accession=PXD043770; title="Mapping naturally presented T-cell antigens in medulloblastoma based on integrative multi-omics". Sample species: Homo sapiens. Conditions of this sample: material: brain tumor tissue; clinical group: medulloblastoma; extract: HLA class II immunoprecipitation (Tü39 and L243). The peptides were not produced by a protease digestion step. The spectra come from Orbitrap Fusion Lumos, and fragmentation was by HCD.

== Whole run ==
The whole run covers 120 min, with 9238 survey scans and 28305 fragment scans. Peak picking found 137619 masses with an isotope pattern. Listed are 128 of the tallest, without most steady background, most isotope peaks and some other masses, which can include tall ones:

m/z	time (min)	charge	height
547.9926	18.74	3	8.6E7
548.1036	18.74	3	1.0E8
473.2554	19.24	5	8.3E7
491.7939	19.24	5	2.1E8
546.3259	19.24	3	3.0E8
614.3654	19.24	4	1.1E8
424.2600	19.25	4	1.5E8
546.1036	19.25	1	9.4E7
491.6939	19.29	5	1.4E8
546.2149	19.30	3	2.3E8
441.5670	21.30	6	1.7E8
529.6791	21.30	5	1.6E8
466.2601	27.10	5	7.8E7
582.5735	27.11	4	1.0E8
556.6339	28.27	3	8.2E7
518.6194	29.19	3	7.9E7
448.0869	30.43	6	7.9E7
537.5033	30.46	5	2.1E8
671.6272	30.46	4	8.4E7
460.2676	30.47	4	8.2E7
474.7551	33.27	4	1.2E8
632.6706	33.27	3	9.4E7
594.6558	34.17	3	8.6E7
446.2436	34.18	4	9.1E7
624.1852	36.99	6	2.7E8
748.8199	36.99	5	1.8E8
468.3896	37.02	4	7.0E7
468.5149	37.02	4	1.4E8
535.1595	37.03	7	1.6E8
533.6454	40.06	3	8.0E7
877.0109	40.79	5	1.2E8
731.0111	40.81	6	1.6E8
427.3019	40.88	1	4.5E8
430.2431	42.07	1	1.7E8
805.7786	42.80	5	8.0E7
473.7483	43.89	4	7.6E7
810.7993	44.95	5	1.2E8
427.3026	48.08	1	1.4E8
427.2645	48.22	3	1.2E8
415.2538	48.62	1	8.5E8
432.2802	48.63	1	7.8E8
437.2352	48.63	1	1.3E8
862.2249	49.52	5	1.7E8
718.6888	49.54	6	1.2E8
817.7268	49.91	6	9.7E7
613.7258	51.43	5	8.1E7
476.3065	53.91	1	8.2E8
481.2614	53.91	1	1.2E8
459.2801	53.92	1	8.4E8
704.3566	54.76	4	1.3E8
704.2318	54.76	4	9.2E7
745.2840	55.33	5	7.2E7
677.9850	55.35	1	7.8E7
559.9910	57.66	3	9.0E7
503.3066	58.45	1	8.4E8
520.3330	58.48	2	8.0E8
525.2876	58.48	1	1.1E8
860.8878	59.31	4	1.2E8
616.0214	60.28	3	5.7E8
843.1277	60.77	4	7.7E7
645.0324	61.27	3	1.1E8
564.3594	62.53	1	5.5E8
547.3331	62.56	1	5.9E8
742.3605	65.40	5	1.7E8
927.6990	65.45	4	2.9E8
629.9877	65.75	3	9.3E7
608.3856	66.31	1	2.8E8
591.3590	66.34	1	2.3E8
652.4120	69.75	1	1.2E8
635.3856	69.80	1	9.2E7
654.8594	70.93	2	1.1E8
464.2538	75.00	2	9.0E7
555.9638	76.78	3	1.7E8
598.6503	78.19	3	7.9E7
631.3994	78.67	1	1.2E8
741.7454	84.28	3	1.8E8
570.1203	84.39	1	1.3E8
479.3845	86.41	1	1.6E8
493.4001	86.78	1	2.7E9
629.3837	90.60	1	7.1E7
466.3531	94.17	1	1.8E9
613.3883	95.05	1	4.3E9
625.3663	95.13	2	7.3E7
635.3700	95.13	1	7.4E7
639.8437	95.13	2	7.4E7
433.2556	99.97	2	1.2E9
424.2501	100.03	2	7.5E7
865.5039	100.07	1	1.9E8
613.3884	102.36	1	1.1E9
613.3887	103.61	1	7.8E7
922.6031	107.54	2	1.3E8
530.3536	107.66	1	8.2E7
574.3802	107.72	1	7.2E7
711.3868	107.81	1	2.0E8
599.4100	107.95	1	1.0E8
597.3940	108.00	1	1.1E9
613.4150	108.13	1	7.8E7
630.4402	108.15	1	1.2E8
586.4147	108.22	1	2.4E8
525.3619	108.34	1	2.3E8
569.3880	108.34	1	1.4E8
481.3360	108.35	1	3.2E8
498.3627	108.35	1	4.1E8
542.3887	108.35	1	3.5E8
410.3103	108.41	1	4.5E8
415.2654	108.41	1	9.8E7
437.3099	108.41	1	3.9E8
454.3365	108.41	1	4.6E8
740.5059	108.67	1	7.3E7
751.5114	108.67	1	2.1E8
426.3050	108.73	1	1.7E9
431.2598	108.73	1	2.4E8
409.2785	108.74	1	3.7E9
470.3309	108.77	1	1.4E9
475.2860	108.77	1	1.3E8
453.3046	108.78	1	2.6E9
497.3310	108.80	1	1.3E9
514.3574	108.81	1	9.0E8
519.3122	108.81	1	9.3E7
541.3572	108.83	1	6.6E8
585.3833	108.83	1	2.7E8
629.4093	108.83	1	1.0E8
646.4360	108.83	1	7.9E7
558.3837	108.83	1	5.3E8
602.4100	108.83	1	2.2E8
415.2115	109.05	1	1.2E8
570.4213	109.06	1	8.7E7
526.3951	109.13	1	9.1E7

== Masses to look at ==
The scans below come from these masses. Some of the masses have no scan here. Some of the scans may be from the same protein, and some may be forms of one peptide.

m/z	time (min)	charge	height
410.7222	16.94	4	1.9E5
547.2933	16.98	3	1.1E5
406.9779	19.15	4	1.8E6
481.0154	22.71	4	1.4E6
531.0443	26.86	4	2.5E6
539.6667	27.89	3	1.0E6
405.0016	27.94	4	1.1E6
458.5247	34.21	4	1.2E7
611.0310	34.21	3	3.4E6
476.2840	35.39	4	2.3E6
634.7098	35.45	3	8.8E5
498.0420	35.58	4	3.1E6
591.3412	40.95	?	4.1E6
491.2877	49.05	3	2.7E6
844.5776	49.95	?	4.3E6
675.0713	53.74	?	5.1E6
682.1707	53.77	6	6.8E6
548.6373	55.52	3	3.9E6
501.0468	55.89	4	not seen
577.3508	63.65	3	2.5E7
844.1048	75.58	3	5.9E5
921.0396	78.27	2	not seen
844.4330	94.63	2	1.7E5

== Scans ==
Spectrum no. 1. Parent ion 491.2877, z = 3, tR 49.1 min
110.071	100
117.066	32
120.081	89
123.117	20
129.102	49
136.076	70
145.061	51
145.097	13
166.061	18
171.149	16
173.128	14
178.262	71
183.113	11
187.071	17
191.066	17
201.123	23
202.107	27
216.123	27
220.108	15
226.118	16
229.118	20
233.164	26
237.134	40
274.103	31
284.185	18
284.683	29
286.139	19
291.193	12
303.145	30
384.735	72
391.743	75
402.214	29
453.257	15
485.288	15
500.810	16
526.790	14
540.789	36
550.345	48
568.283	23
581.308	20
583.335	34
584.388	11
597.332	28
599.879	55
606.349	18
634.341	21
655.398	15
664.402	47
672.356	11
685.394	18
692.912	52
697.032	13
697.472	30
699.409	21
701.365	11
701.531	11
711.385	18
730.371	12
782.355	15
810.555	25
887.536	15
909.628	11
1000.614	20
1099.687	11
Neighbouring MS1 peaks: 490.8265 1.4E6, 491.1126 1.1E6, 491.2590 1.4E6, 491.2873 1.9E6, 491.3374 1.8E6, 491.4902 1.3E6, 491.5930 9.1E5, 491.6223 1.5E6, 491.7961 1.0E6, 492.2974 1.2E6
Ions assigned: a2 (117.066), b2 (145.061), y2 (191.066), b3 (274.103), y3-H2O (286.139), y7-H2O(2+) (391.743), prec-H2O(3+) (485.288), y9(2+) (500.810), y10(2+) (550.345), y11(2+) (599.879), y12-H2O(2+) (655.398), y12(2+) (664.402), b7 (672.356), y13(2+) (692.912), y8 (887.536), y9 (1000.614), y10 (1099.687)
Leading candidate: SGEVVLSRKVLLDG [99%]
Protein: Complement C3 (C3, P01024)

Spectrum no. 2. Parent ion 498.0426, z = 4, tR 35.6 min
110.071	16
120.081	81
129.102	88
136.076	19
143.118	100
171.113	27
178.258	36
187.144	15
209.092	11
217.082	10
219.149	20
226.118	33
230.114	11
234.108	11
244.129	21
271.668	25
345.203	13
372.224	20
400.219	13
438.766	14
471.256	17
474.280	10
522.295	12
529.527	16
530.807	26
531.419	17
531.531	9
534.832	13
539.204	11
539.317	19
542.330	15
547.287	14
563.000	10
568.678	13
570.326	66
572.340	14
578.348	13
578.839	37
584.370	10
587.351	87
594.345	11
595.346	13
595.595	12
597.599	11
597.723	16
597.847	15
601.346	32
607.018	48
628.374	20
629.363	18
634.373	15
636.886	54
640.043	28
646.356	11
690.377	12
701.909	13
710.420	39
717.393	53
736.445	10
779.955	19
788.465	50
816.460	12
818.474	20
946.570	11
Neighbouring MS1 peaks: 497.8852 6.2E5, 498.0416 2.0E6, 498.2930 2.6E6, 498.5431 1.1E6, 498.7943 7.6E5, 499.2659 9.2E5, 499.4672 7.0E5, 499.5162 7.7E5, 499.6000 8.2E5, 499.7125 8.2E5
Ions assigned: immonium F (120.081), a2 (143.118), b2 (171.113), y2-NH3 (217.082), TQ internal (230.114), y2 (234.108), DK internal (244.129), b8-NH3(2+) (400.219), b5 (471.256), b10(2+) (522.295), y9(2+) (530.807), a6 (542.330), y15(3+) (568.678), b6 (570.326), y10-H2O(2+) (578.348), y10-NH3(2+) (578.839), y10(2+) (587.351), y16(3+) (607.018), y11-NH3(2+) (628.374), y11(2+) (636.886), y17(3+) (640.043), y6 (690.377), y12-NH3(2+) (701.909), y12(2+) (710.420), b7 (717.393), y14-NH3(2+) (779.955), y14(2+) (788.465), b8 (816.460), y7 (818.474), y8 (946.570)
Leading candidate: AVDKGVFVLNKKNKLTQS [99%]
Protein: Complement C3 (C3, P01024)

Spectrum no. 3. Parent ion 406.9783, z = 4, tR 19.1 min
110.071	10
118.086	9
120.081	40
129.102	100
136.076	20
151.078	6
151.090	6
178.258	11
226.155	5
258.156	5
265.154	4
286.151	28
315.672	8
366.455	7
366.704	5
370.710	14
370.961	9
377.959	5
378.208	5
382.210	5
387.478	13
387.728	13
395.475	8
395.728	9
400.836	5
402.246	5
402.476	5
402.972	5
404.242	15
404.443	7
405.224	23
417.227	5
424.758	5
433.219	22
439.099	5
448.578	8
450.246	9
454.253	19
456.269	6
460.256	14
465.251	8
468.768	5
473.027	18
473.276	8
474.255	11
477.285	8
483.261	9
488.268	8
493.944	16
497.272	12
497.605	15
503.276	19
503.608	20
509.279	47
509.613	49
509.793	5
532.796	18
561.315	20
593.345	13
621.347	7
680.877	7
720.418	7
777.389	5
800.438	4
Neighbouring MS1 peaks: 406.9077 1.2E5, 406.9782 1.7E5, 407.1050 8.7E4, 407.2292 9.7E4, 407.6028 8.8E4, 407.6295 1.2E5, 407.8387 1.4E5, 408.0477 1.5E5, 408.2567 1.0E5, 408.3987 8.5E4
Ions assigned: y1 (118.086), immonium F (120.081), a2 (258.156), y2 (265.154), b2 (286.151), b5-H2O(2+) (315.672), prec-H2O(4+) (402.476), a3 (405.224), y7(2+) (424.758), b3 (433.219), b11(3+) (454.253), KGRN internal (456.269), b12(3+) (503.276), b12(3+) 13C (503.608), y9(2+) (532.796), b4 (561.315), b11(2+) (680.877), y6 (720.418), b6 (777.389)
Leading candidate: REFKSEKGRNKFV [99%]
Protein: Complement C3 (C3, P01024)

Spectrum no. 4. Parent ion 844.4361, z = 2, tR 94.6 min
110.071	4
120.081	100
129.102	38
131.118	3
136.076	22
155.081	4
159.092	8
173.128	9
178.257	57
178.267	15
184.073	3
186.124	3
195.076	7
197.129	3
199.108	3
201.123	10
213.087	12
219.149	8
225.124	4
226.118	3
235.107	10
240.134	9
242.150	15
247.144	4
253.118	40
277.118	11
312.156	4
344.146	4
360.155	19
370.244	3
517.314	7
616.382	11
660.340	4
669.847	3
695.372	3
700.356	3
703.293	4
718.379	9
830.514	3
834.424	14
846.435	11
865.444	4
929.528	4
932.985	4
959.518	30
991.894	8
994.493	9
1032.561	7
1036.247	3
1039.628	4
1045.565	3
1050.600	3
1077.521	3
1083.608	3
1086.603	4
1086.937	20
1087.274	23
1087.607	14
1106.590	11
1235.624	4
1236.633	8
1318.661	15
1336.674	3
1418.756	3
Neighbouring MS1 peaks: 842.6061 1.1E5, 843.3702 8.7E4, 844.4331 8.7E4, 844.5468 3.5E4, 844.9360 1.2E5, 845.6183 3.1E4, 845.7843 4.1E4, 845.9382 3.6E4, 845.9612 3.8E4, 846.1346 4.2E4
Ions assigned: immonium F (120.081), b2-NH3 (225.124), y2-H2O (235.107), b2 (242.150), y2 (253.118), DDL internal (344.146), b3 (370.244), b4 (517.314), b5 (616.382), b12(2+) (718.379), b7 (846.435), b8 (959.518), b9 (1106.590), b10 (1235.624), b11-H2O (1318.661), b11 (1336.674)
Leading candidate: LQKFVDDLFETVFS [99%]
Protein: Plexin-A3 (PLXNA3, P51805)

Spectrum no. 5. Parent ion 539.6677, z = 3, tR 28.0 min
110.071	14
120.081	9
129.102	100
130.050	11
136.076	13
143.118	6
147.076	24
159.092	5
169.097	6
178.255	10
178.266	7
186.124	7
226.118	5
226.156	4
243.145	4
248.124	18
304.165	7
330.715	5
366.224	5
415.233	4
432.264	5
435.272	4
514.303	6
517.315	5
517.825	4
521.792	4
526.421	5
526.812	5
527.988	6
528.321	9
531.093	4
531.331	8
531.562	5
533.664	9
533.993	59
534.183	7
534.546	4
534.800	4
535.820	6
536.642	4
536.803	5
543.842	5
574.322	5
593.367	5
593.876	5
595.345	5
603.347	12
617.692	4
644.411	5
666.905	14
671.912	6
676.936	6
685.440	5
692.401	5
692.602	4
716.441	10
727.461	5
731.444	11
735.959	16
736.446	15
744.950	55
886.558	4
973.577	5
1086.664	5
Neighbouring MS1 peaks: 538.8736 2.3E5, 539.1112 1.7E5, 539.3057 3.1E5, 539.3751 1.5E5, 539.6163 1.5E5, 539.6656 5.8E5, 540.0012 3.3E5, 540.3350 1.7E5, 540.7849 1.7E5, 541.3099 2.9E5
Ions assigned: immonium F (120.081), y1-NH3 (130.050), y1 (147.076), b2-NH3 (169.097), b2 (186.124), NK internal (243.145), y2 (248.124), GVF internal (304.165), y6(2+) (366.224), b4-NH3 (415.233), b4 (432.264), b8-NH3(2+) (435.272), b5-NH3 (514.303), b5 (531.331), prec-H2O(3+) (533.664), prec-NH3(3+) (533.993), y9(2+) (543.842), y10(2+) (593.367), y5 (603.347), b6 (644.411), y11(2+) (666.905), b12(2+) (685.440), y12(2+) (716.441), y6 (731.444), b13(2+) (735.959), y13-NH3(2+) (736.446), y13(2+) (744.950), b8 (886.558), y8 (973.577), y9 (1086.664)
Leading candidate: KGVFVLNKKNKLTQ [99%]
Protein: Complement C3 (C3, P01024)

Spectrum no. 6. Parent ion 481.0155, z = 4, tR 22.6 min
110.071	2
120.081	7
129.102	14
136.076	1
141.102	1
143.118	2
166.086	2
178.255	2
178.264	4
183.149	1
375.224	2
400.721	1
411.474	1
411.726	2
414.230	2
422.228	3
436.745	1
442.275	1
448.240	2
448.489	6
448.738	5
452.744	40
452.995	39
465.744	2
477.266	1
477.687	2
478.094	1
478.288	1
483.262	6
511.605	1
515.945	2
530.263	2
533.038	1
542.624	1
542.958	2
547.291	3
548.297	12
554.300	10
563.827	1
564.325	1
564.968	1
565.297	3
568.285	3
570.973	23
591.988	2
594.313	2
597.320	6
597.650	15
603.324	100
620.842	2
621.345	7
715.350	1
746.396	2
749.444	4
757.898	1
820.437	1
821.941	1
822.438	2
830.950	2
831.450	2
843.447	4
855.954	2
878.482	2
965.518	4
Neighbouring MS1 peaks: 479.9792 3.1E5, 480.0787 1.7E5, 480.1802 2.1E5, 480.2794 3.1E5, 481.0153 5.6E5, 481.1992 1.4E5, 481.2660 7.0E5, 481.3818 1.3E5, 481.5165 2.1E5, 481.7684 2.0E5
Ions assigned: immonium F (120.081), y1 (166.086), a2 (183.149), y6(2+) (375.224), y10(3+) (414.230), y15(4+) (452.744), y15(4+) 13C (452.995), y8(2+) (483.262), y13(3+) (547.291), y4 (564.325), PANRE internal (568.285), y14(3+) (570.973), y15(3+) (603.324), y10(2+) (620.842), y5 (621.345), PANREF internal (715.350), y6 (749.444), y13(2+) (820.437), y14(2+) (855.954), y7 (878.482), y8 (965.518)
Leading candidate: IPANREFKSEKGRNKF [99%]
Protein: Complement C3 (C3, P01024)

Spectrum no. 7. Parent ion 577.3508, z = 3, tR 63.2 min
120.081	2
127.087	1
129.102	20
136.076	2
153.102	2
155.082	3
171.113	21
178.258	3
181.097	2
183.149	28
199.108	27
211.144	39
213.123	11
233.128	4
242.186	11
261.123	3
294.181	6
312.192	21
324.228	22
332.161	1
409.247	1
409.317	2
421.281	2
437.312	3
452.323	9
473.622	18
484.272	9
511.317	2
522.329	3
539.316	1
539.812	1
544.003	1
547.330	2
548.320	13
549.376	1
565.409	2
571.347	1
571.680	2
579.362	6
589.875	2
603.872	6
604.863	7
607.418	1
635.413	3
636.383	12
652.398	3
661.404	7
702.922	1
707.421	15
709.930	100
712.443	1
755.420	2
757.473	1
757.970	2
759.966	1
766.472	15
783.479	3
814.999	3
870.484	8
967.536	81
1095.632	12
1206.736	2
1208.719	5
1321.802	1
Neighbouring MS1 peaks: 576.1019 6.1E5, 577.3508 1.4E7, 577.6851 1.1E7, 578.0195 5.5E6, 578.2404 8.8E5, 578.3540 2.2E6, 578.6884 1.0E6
Ions assigned: GP-CO internal (127.087), immonium Y (136.076), GP internal (155.082), a2 (171.113), b2-H2O (181.097), PL-CO internal (183.149), b2 (199.108), PL internal (211.144), y2 (213.123), PY-CO internal (233.128), IK internal (242.186), PY internal (261.123), b3-H2O (294.181), b3 (312.192), LPL internal (324.228), PYA internal (332.161), b4 (409.247), PLPL internal (421.281), LPLI internal (437.312), PLIK internal (452.323), y13(3+) (473.622), y9(2+) (484.272), y14(3+) (511.317), b5 (522.329), b10-NH3(2+) (539.316), y10-NH3(2+) (539.812), y10(2+) (548.320), PLIKP internal (549.376), prec-H2O(3+) (571.347), prec-NH3(3+) (571.680), y5 (579.362), y11(2+) (604.863), a6 (607.418), b6 (635.413), y6 (636.383), y12(2+) (661.404), b13(2+) (702.922), y7 (707.421), y13(2+) (709.930), PLIKPY internal (712.443), y14(2+) (766.472), y15(2+) (814.999), y8 (870.484), y9 (967.536), y10 (1095.632), y11 (1208.719), y12 (1321.802)
Leading candidate: TPLPLIKPYAGPRLPP [99%]
Protein: Transcription initiation factor TFIID subunit 9B (TAF9B, Q9HBM6)

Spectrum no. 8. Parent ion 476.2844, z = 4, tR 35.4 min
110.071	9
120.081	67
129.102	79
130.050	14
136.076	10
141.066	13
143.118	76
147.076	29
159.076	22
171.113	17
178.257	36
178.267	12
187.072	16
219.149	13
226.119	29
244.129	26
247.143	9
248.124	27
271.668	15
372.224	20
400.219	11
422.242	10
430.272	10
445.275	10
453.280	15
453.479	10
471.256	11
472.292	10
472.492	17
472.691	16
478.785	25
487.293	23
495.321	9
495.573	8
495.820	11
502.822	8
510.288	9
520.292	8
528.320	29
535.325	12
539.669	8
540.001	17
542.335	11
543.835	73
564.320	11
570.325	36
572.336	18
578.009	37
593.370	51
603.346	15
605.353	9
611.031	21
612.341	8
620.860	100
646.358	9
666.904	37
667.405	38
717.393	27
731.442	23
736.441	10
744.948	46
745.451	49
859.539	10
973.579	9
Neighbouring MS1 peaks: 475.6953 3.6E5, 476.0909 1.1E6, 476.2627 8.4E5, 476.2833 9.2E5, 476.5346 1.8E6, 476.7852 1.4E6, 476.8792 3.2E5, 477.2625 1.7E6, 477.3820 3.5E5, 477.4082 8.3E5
Relative to scan 2, this peptide measures about 87.03 Da lighter. Recurring here: scan 2's b2, b5, b6 and b7. Shifted by that mass, divided by the ion's charge: scan 2's y2 to 147.076 (y1 here), y6 to 603.346 (y5 here), y7 to 731.442 (y6 here), y8 to 859.539 (y7 here), y9(2+) to 487.293 (y8(2+) here).
Ions assigned: immonium F (120.081), y1-NH3 (130.050), a2 (143.118), y1 (147.076), b2 (171.113), VF-CO internal (219.149), DK internal (244.129), VF internal (247.143), y2 (248.124), b8-NH3(2+) (400.219), y7(2+) (430.272), b5 (471.256), y8-NH3(2+) (478.785), y8(2+) (487.293), y9-NH3(2+) (535.325), y14(3+) (539.669), y9(2+) (543.835), b6 (570.325), y15(3+) (578.009), y10(2+) (593.370), y5 (603.346), y16(3+) (611.031), y11(2+) (666.904), y11(2+) 13C (667.405), b7 (717.393), y6 (731.442), y13-NH3(2+) (736.441), y13(2+) (744.948), y13(2+) 13C (745.451), y7 (859.539), y8 (973.579)
Leading candidate: AVDKGVFVLNKKNKLTQ [99%]
Protein: Complement C3 (C3, P01024)

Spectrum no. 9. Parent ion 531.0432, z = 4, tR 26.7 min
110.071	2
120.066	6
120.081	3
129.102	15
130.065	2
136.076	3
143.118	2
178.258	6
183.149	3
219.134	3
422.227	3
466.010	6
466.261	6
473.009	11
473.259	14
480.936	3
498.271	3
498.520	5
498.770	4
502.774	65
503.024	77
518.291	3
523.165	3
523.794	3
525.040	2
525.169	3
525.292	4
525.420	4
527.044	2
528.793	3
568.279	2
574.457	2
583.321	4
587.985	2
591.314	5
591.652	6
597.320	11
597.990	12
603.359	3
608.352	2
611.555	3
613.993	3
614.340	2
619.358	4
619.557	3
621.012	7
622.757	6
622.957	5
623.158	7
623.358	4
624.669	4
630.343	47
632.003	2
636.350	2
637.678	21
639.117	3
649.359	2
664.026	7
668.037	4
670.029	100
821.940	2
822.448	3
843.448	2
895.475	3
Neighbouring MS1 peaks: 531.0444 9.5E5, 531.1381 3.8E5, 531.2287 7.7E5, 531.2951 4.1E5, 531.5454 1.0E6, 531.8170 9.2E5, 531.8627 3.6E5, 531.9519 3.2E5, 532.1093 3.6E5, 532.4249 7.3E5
Compared with scan 6, this peptide measures about 200.11 Da heavier. Shifted by that mass, divided by the ion's charge: scan 6's y8(2+) to 583.321 (y10(2+) here), y10(3+) to 480.936 (y12(3+) here), y14(3+) to 637.678 (y16(3+) here), y15(3+) to 670.029 (y17(3+) here), y15(4+) to 502.774 (y17(4+) here).
Ions assigned: y1 (120.066), immonium F (120.081), a2 (183.149), y2 (219.134), y12(3+) (480.936), y17(4+) (502.774), y17(4+) 13C (503.024), y10(2+) (583.321), y5-NH3 (591.314), y16(3+) (637.678), b17(3+) (668.037), y17(3+) (670.029)
Leading candidate: IPANREFKSEKGRNKFVT [75%]
Protein: Complement C3 (C3, P01024), if the peptide is right

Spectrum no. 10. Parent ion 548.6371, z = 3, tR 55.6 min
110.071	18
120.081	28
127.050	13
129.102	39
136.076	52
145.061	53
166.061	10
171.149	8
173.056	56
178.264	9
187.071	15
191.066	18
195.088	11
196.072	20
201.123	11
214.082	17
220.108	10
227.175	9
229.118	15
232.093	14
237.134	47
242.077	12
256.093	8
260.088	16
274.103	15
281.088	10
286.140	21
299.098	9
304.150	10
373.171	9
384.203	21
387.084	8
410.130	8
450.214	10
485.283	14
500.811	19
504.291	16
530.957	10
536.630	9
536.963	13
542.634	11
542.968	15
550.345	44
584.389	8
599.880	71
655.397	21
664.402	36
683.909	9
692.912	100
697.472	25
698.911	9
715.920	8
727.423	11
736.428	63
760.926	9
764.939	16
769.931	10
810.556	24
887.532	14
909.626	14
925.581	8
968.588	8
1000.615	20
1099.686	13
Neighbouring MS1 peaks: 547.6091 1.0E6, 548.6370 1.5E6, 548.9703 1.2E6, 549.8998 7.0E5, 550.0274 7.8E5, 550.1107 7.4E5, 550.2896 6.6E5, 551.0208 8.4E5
Relative to scan 1, the neutral mass is about 172.05 Da heavier. Recurring here: scan 1's y8, y9, y9(2+), y10, y10(2+), y11(2+), y12(2+) and y13(2+).
Ions assigned: a2 (145.061), b2 (173.056), GE internal (187.071), y2 (191.066), LS internal (201.123), LL internal (227.175), EV internal (229.118), a3 (232.093), b3-H2O (242.077), SGE-H2O internal (256.093), b3 (260.088), SGE internal (274.103), y3-H2O (286.140), b4-H2O (299.098), y3 (304.150), SGEV internal (373.171), y9(2+) (500.811), prec-H2O(3+) (542.634), prec-H2O(3+) 13C (542.968), y10(2+) (550.345), y11(2+) (599.880), y12-H2O(2+) (655.397), y12(2+) (664.402), y13-H2O(2+) (683.909), y13(2+) (692.912), b14(2+) (727.423), y14(2+) (736.428), y15(2+) (764.939), y8 (887.532), y9 (1000.615), y10 (1099.686)
Leading candidate: DGSGEVVLSRKVLLDG [99%]
Protein: Complement C3 (C3, P01024)

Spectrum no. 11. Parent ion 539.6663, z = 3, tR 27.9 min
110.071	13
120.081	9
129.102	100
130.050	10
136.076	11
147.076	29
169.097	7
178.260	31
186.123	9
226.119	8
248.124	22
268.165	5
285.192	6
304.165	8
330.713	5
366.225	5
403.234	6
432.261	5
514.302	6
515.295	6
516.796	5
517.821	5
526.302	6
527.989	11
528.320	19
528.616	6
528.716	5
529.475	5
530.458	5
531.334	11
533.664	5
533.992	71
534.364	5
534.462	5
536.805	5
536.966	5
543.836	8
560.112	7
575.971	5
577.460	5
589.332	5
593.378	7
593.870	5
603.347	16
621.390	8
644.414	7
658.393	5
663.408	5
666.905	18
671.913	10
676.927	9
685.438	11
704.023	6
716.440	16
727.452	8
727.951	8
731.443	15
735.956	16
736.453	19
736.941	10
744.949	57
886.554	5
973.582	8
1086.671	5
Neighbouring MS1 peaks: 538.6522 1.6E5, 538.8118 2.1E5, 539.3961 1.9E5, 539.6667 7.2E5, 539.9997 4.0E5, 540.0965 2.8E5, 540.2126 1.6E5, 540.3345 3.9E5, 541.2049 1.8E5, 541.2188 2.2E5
Same precursor as scan 5 and at about the same time. The peaks in common include that scan's y6, y6(2+), y8, y9, y9(2+), y11(2+), y12(2+) and y13(2+).
Ions assigned: immonium F (120.081), y1-NH3 (130.050), y1 (147.076), b2-NH3 (169.097), b2 (186.123), y2 (248.124), b3-NH3 (268.165), b3 (285.192), GVF internal (304.165), y6(2+) (366.225), GVFV internal (403.234), b4 (432.261), b5-NH3 (514.302), b5 (531.334), prec-H2O(3+) (533.664), prec-NH3(3+) (533.992), y9(2+) (543.836), y5 (603.347), b6 (644.414), y11-NH3(2+) (658.393), y11(2+) (666.905), b12-NH3(2+) (676.927), b12(2+) (685.438), y12(2+) (716.440), b13-NH3(2+) (727.452), b13-NH3(2+) 13C (727.951), y6 (731.443), b13(2+) (735.956), b13(2+) 13C (736.453), y13(2+) (744.949), b8 (886.554), y8 (973.582), y9 (1086.671)
Leading candidate: KGVFVLNKKNKLTQ [99%]
Protein: Complement C3 (C3, P01024)

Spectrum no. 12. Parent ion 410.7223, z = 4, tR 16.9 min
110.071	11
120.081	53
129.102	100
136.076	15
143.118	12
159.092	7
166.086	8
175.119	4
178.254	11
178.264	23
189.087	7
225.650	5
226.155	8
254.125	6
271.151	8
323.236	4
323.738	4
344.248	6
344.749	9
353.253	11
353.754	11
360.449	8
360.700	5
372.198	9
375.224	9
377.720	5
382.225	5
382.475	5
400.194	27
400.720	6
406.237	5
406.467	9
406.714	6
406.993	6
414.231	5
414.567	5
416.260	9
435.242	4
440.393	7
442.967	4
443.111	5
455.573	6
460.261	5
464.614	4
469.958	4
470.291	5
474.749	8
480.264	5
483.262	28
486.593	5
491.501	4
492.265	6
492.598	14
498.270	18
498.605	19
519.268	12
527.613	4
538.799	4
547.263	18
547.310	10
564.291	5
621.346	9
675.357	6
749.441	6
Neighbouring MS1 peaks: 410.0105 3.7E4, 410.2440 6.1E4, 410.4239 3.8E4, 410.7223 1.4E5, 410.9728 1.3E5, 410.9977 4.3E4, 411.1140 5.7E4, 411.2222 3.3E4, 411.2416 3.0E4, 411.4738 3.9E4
Compared with scan 6, this peptide measures about 281.17 Da lighter. The peaks in common include scan 6's y1, y5, y6, y6(2+), y8(2+) and y10(3+).
Ions assigned: immonium F (120.081), y1 (166.086), b2-NH3 (254.125), b2 (271.151), a3 (372.198), y6(2+) (375.224), b3 (400.194), prec-NH3(4+) (406.467), prec-NH3(4+) 13C (406.714), y10(3+) (414.231), y10(3+) 13C (414.567), y8-NH3(2+) (474.749), y8(2+) (483.262), b12(3+) (492.265), a4 (519.268), y9-NH3(2+) (538.799), b4 (547.263), y9(2+) (547.310), y5 (621.346), b5 (675.357), y6 (749.441)
Leading candidate: NREFKSEKGRNKF [99%]
Protein: Complement C3 (C3, P01024)

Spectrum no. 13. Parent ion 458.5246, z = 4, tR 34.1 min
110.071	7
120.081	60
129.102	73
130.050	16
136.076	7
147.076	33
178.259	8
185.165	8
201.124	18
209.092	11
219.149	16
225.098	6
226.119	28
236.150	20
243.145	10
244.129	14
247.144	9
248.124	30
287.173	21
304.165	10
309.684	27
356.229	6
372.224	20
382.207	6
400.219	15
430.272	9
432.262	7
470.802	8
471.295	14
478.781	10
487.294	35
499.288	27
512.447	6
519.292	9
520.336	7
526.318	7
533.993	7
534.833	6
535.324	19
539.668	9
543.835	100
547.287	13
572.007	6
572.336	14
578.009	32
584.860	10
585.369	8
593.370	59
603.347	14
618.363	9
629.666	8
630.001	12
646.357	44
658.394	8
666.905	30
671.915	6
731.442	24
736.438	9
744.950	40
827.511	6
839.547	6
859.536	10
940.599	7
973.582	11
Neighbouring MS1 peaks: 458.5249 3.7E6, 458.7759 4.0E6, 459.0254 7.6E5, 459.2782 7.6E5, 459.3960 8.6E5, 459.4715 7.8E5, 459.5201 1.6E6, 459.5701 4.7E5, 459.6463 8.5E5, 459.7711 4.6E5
Compared with scan 8, this peptide measures about 71.04 Da lighter. Shared peaks include that scan's y8, y8(2+), y9(2+), y10(2+), y11(2+), y13(2+), y14(3+) and y15(3+). Moved by the same mass: scan 8's b5 to 400.219 (b4 here), b6 to 499.288 (b5 here), b7 to 646.357 (b6 here).
Ions assigned: immonium F (120.081), y1-NH3 (130.050), y1 (147.076), VF-CO internal (219.149), y4-H2O(2+) (236.150), NK internal (243.145), DK internal (244.129), VF internal (247.144), y2 (248.124), GVF internal (304.165), LNK internal (356.229), a4 (372.224), b4-H2O (382.207), b4 (400.219), y7(2+) (430.272), KGVF internal (432.262), y4-H2O (471.295), y8-NH3(2+) (478.781), y8(2+) (487.294), b5 (499.288), y9-H2O(2+) (534.833), y9-NH3(2+) (535.324), y14(3+) (539.668), y9(2+) (543.835), y15(3+) (578.009), y10-NH3(2+) (584.860), y10(2+) (593.370), y5 (603.347), a6 (618.363), b6 (646.357), y11-NH3(2+) (658.394), y11(2+) (666.905), y6 (731.442), y13-NH3(2+) (736.438), y13(2+) (744.950), y7 (859.536), y8 (973.582)
Leading candidate: VDKGVFVLNKKNKLTQ [99%]
Protein: Complement C3 (C3, P01024)

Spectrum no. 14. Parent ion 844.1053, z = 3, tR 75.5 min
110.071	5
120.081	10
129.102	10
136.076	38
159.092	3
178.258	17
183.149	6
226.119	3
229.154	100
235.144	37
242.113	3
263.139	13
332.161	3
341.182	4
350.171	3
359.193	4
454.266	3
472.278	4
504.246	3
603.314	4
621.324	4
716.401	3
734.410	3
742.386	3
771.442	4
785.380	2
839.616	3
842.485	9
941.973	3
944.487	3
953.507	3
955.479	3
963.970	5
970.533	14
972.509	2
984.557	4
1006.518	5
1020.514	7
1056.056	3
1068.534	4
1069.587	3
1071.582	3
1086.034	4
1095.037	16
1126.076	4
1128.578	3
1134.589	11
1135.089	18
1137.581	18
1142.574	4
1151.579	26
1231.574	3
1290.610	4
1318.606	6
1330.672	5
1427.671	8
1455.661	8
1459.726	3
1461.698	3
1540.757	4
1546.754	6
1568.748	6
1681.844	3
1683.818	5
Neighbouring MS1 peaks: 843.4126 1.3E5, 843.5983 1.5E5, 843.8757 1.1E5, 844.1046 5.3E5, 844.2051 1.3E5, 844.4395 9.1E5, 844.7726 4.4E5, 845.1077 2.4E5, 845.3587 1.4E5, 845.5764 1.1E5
Ions assigned: immonium H (110.071), immonium Y (136.076), y2 (229.154), a2 (235.144), b2 (263.139), b3-H2O (332.161), b3 (350.171), VSAT internal (359.193), b5-H2O (504.246), b6-H2O (603.314), b6 (621.324), b7-H2O (716.401), b7 (734.410), y7 (771.442), y8 (842.485), y9-NH3 (953.507), y9 (970.533), b9 (984.557), y10 (1069.587), b10 (1071.582), b21-H2O(2+) (1086.034), b21(2+) (1095.037), y22-NH3(2+) (1126.076), y22(2+) (1134.589), y22(2+) 13C (1135.089), b22-H2O(2+) (1142.574), b22(2+) (1151.579), b13 (1330.672), y14 (1459.726), b14 (1461.698), y15 (1546.754), y16 (1683.818)
Leading candidate: YVSATVILHSGSDMVQAERSGIPI [99%]
Protein: Complement C3 (C3, P01024)

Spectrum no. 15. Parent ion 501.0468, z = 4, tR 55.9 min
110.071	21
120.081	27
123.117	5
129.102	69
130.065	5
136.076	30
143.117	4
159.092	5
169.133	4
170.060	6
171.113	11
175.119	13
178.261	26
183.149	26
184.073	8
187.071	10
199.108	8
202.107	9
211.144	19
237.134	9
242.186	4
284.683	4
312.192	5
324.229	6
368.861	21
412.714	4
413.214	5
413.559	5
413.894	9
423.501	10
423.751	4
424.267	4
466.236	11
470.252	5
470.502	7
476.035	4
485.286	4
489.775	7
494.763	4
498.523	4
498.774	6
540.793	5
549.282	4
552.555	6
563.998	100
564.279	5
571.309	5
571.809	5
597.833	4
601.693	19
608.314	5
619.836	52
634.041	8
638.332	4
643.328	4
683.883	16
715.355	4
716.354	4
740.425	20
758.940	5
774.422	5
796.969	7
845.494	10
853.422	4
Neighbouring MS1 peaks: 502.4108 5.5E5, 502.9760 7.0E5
Compared with scan 7, the neutral mass is about 271.13 Da heavier. The peaks in common include that scan's b2 and b3. Moved by the same mass, divided by the ion's charge: scan 7's y9(2+) to 619.836 (y11(2+) here), y10(2+) to 683.883 (y12(2+) here), y11(2+) to 740.425 (y13(2+) here), y12(2+) to 796.969 (y14(2+) here), y13(2+) to 845.494 (y15(2+) here).
Ions assigned: immonium Y (136.076), a2 (171.113), y1 (175.119), PL-CO internal (183.149), b2 (199.108), PL internal (211.144), IK internal (242.186), b3 (312.192), LPL internal (324.229), y11(3+) (413.559), GPRL internal (424.267), y4-H2O (466.236), y9(2+) (489.775), y15(3+) (563.998), y10(2+) (571.309), y10(2+) 13C (571.809), y16(3+) (601.693), y11(2+) (619.836), y17(3+) (634.041), y12(2+) (683.883), y13(2+) (740.425), y14(2+) (796.969), y15(2+) (845.494)
Leading candidate: TPLPLIKPYAGPRLPPDR [99%]
Protein: Transcription initiation factor TFIID subunit 9B (TAF9B, Q9HBM6)

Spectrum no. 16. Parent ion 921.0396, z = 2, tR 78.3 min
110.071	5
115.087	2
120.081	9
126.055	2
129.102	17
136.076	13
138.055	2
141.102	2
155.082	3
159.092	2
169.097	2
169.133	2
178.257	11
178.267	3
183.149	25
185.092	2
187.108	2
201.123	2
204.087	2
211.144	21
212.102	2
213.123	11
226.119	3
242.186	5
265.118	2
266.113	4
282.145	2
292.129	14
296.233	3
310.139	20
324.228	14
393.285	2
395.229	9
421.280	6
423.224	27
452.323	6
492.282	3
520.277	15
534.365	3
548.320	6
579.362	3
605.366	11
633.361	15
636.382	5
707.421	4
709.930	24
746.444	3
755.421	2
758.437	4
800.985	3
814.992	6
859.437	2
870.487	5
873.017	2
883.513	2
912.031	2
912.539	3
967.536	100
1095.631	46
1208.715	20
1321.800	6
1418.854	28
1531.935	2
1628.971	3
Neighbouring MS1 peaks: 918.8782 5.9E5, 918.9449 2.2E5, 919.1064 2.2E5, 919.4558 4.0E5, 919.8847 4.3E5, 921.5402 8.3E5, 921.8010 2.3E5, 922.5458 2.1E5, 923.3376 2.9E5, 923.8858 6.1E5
Compared with scan 7, this peptide measures about 111.03 Da heavier. Recurring here: that scan's y7, y8, y9, y10, y10(2+), y11, y12 and y13(2+). Shifted by that mass: that scan's b2 to 310.139 (b3 here), b3 to 423.224 (b4 here), b4 to 520.277 (b5 here), b5 to 633.361 (b6 here), b6 to 746.444 (b7 here).
Ions assigned: immonium Y (136.076), GP internal (155.082), PL-CO internal (183.149), a2 (185.092), PL internal (211.144), y2 (213.123), AGP internal (226.119), IK internal (242.186), a3 (282.145), b3-H2O (292.129), b3 (310.139), LPL internal (324.228), a4 (395.229), PLPL internal (421.280), b4 (423.224), PLIK internal (452.323), a5 (492.282), b5 (520.277), PLPLI internal (534.365), y10(2+) (548.320), y5 (579.362), a6 (605.366), b6 (633.361), y6 (636.382), y7 (707.421), y13(2+) (709.930), b7 (746.444), b14(2+) (758.437), y8 (870.487), prec-H2O(2+) (912.031), prec-H2O(2+) 13C (912.539), y9 (967.536), y10 (1095.631), y11 (1208.715), y12 (1321.800), y13 (1418.854), y14 (1531.935)
Leading candidate: [Gln->pyro-Glu]-QTPLPLIKPYAGPRLPP [99%]
Protein: Transcription initiation factor TFIID subunit 9B (TAF9B, Q9HBM6)

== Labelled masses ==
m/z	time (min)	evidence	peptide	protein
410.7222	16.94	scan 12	NREFKSEKGRNKF	C3
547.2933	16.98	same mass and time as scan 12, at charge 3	NREFKSEKGRNKF	C3
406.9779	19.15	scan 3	REFKSEKGRNKFV	C3
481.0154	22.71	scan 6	IPANREFKSEKGRNKF	C3
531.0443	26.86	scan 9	IPANREFKSEKGRNKFVT (uncertain)	C3, if the peptide is right
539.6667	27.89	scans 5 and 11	KGVFVLNKKNKLTQ	C3
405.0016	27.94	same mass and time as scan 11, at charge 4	KGVFVLNKKNKLTQ	C3
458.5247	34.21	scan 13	VDKGVFVLNKKNKLTQ	C3
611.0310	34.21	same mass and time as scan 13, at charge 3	VDKGVFVLNKKNKLTQ	C3
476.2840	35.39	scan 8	AVDKGVFVLNKKNKLTQ	C3
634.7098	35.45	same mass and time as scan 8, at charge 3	AVDKGVFVLNKKNKLTQ	C3
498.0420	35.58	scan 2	AVDKGVFVLNKKNKLTQS	C3
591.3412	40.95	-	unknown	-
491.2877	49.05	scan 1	SGEVVLSRKVLLDG	C3
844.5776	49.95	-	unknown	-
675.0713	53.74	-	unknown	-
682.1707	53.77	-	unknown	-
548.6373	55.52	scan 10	DGSGEVVLSRKVLLDG	C3
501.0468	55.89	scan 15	TPLPLIKPYAGPRLPPDR	TAF9B
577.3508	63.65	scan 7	TPLPLIKPYAGPRLPP	TAF9B
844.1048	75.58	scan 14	YVSATVILHSGSDMVQAERSGIPI	C3
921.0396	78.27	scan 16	[Gln->pyro-Glu]-QTPLPLIKPYAGPRLPP	TAF9B
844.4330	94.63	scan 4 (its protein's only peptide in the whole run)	LQKFVDDLFETVFS	PLXNA3 (rests on one peptide)

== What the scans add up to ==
- Scans 1, 2, 3, 5, 6, 8, 10, 11, 12, 13 and 14: 10 peptides of Complement C3 (C3, P01024). These scans cover residues 90-106, 295-310, 325-348 and 597-614 of its 1663 residues. Scan 9 may belong here too.
- Scans 7, 15 and 16: 3 peptides of Transcription initiation factor TFIID subunit 9B (TAF9B, Q9HBM6). These scans cover residues 101-119 of its 251 residues.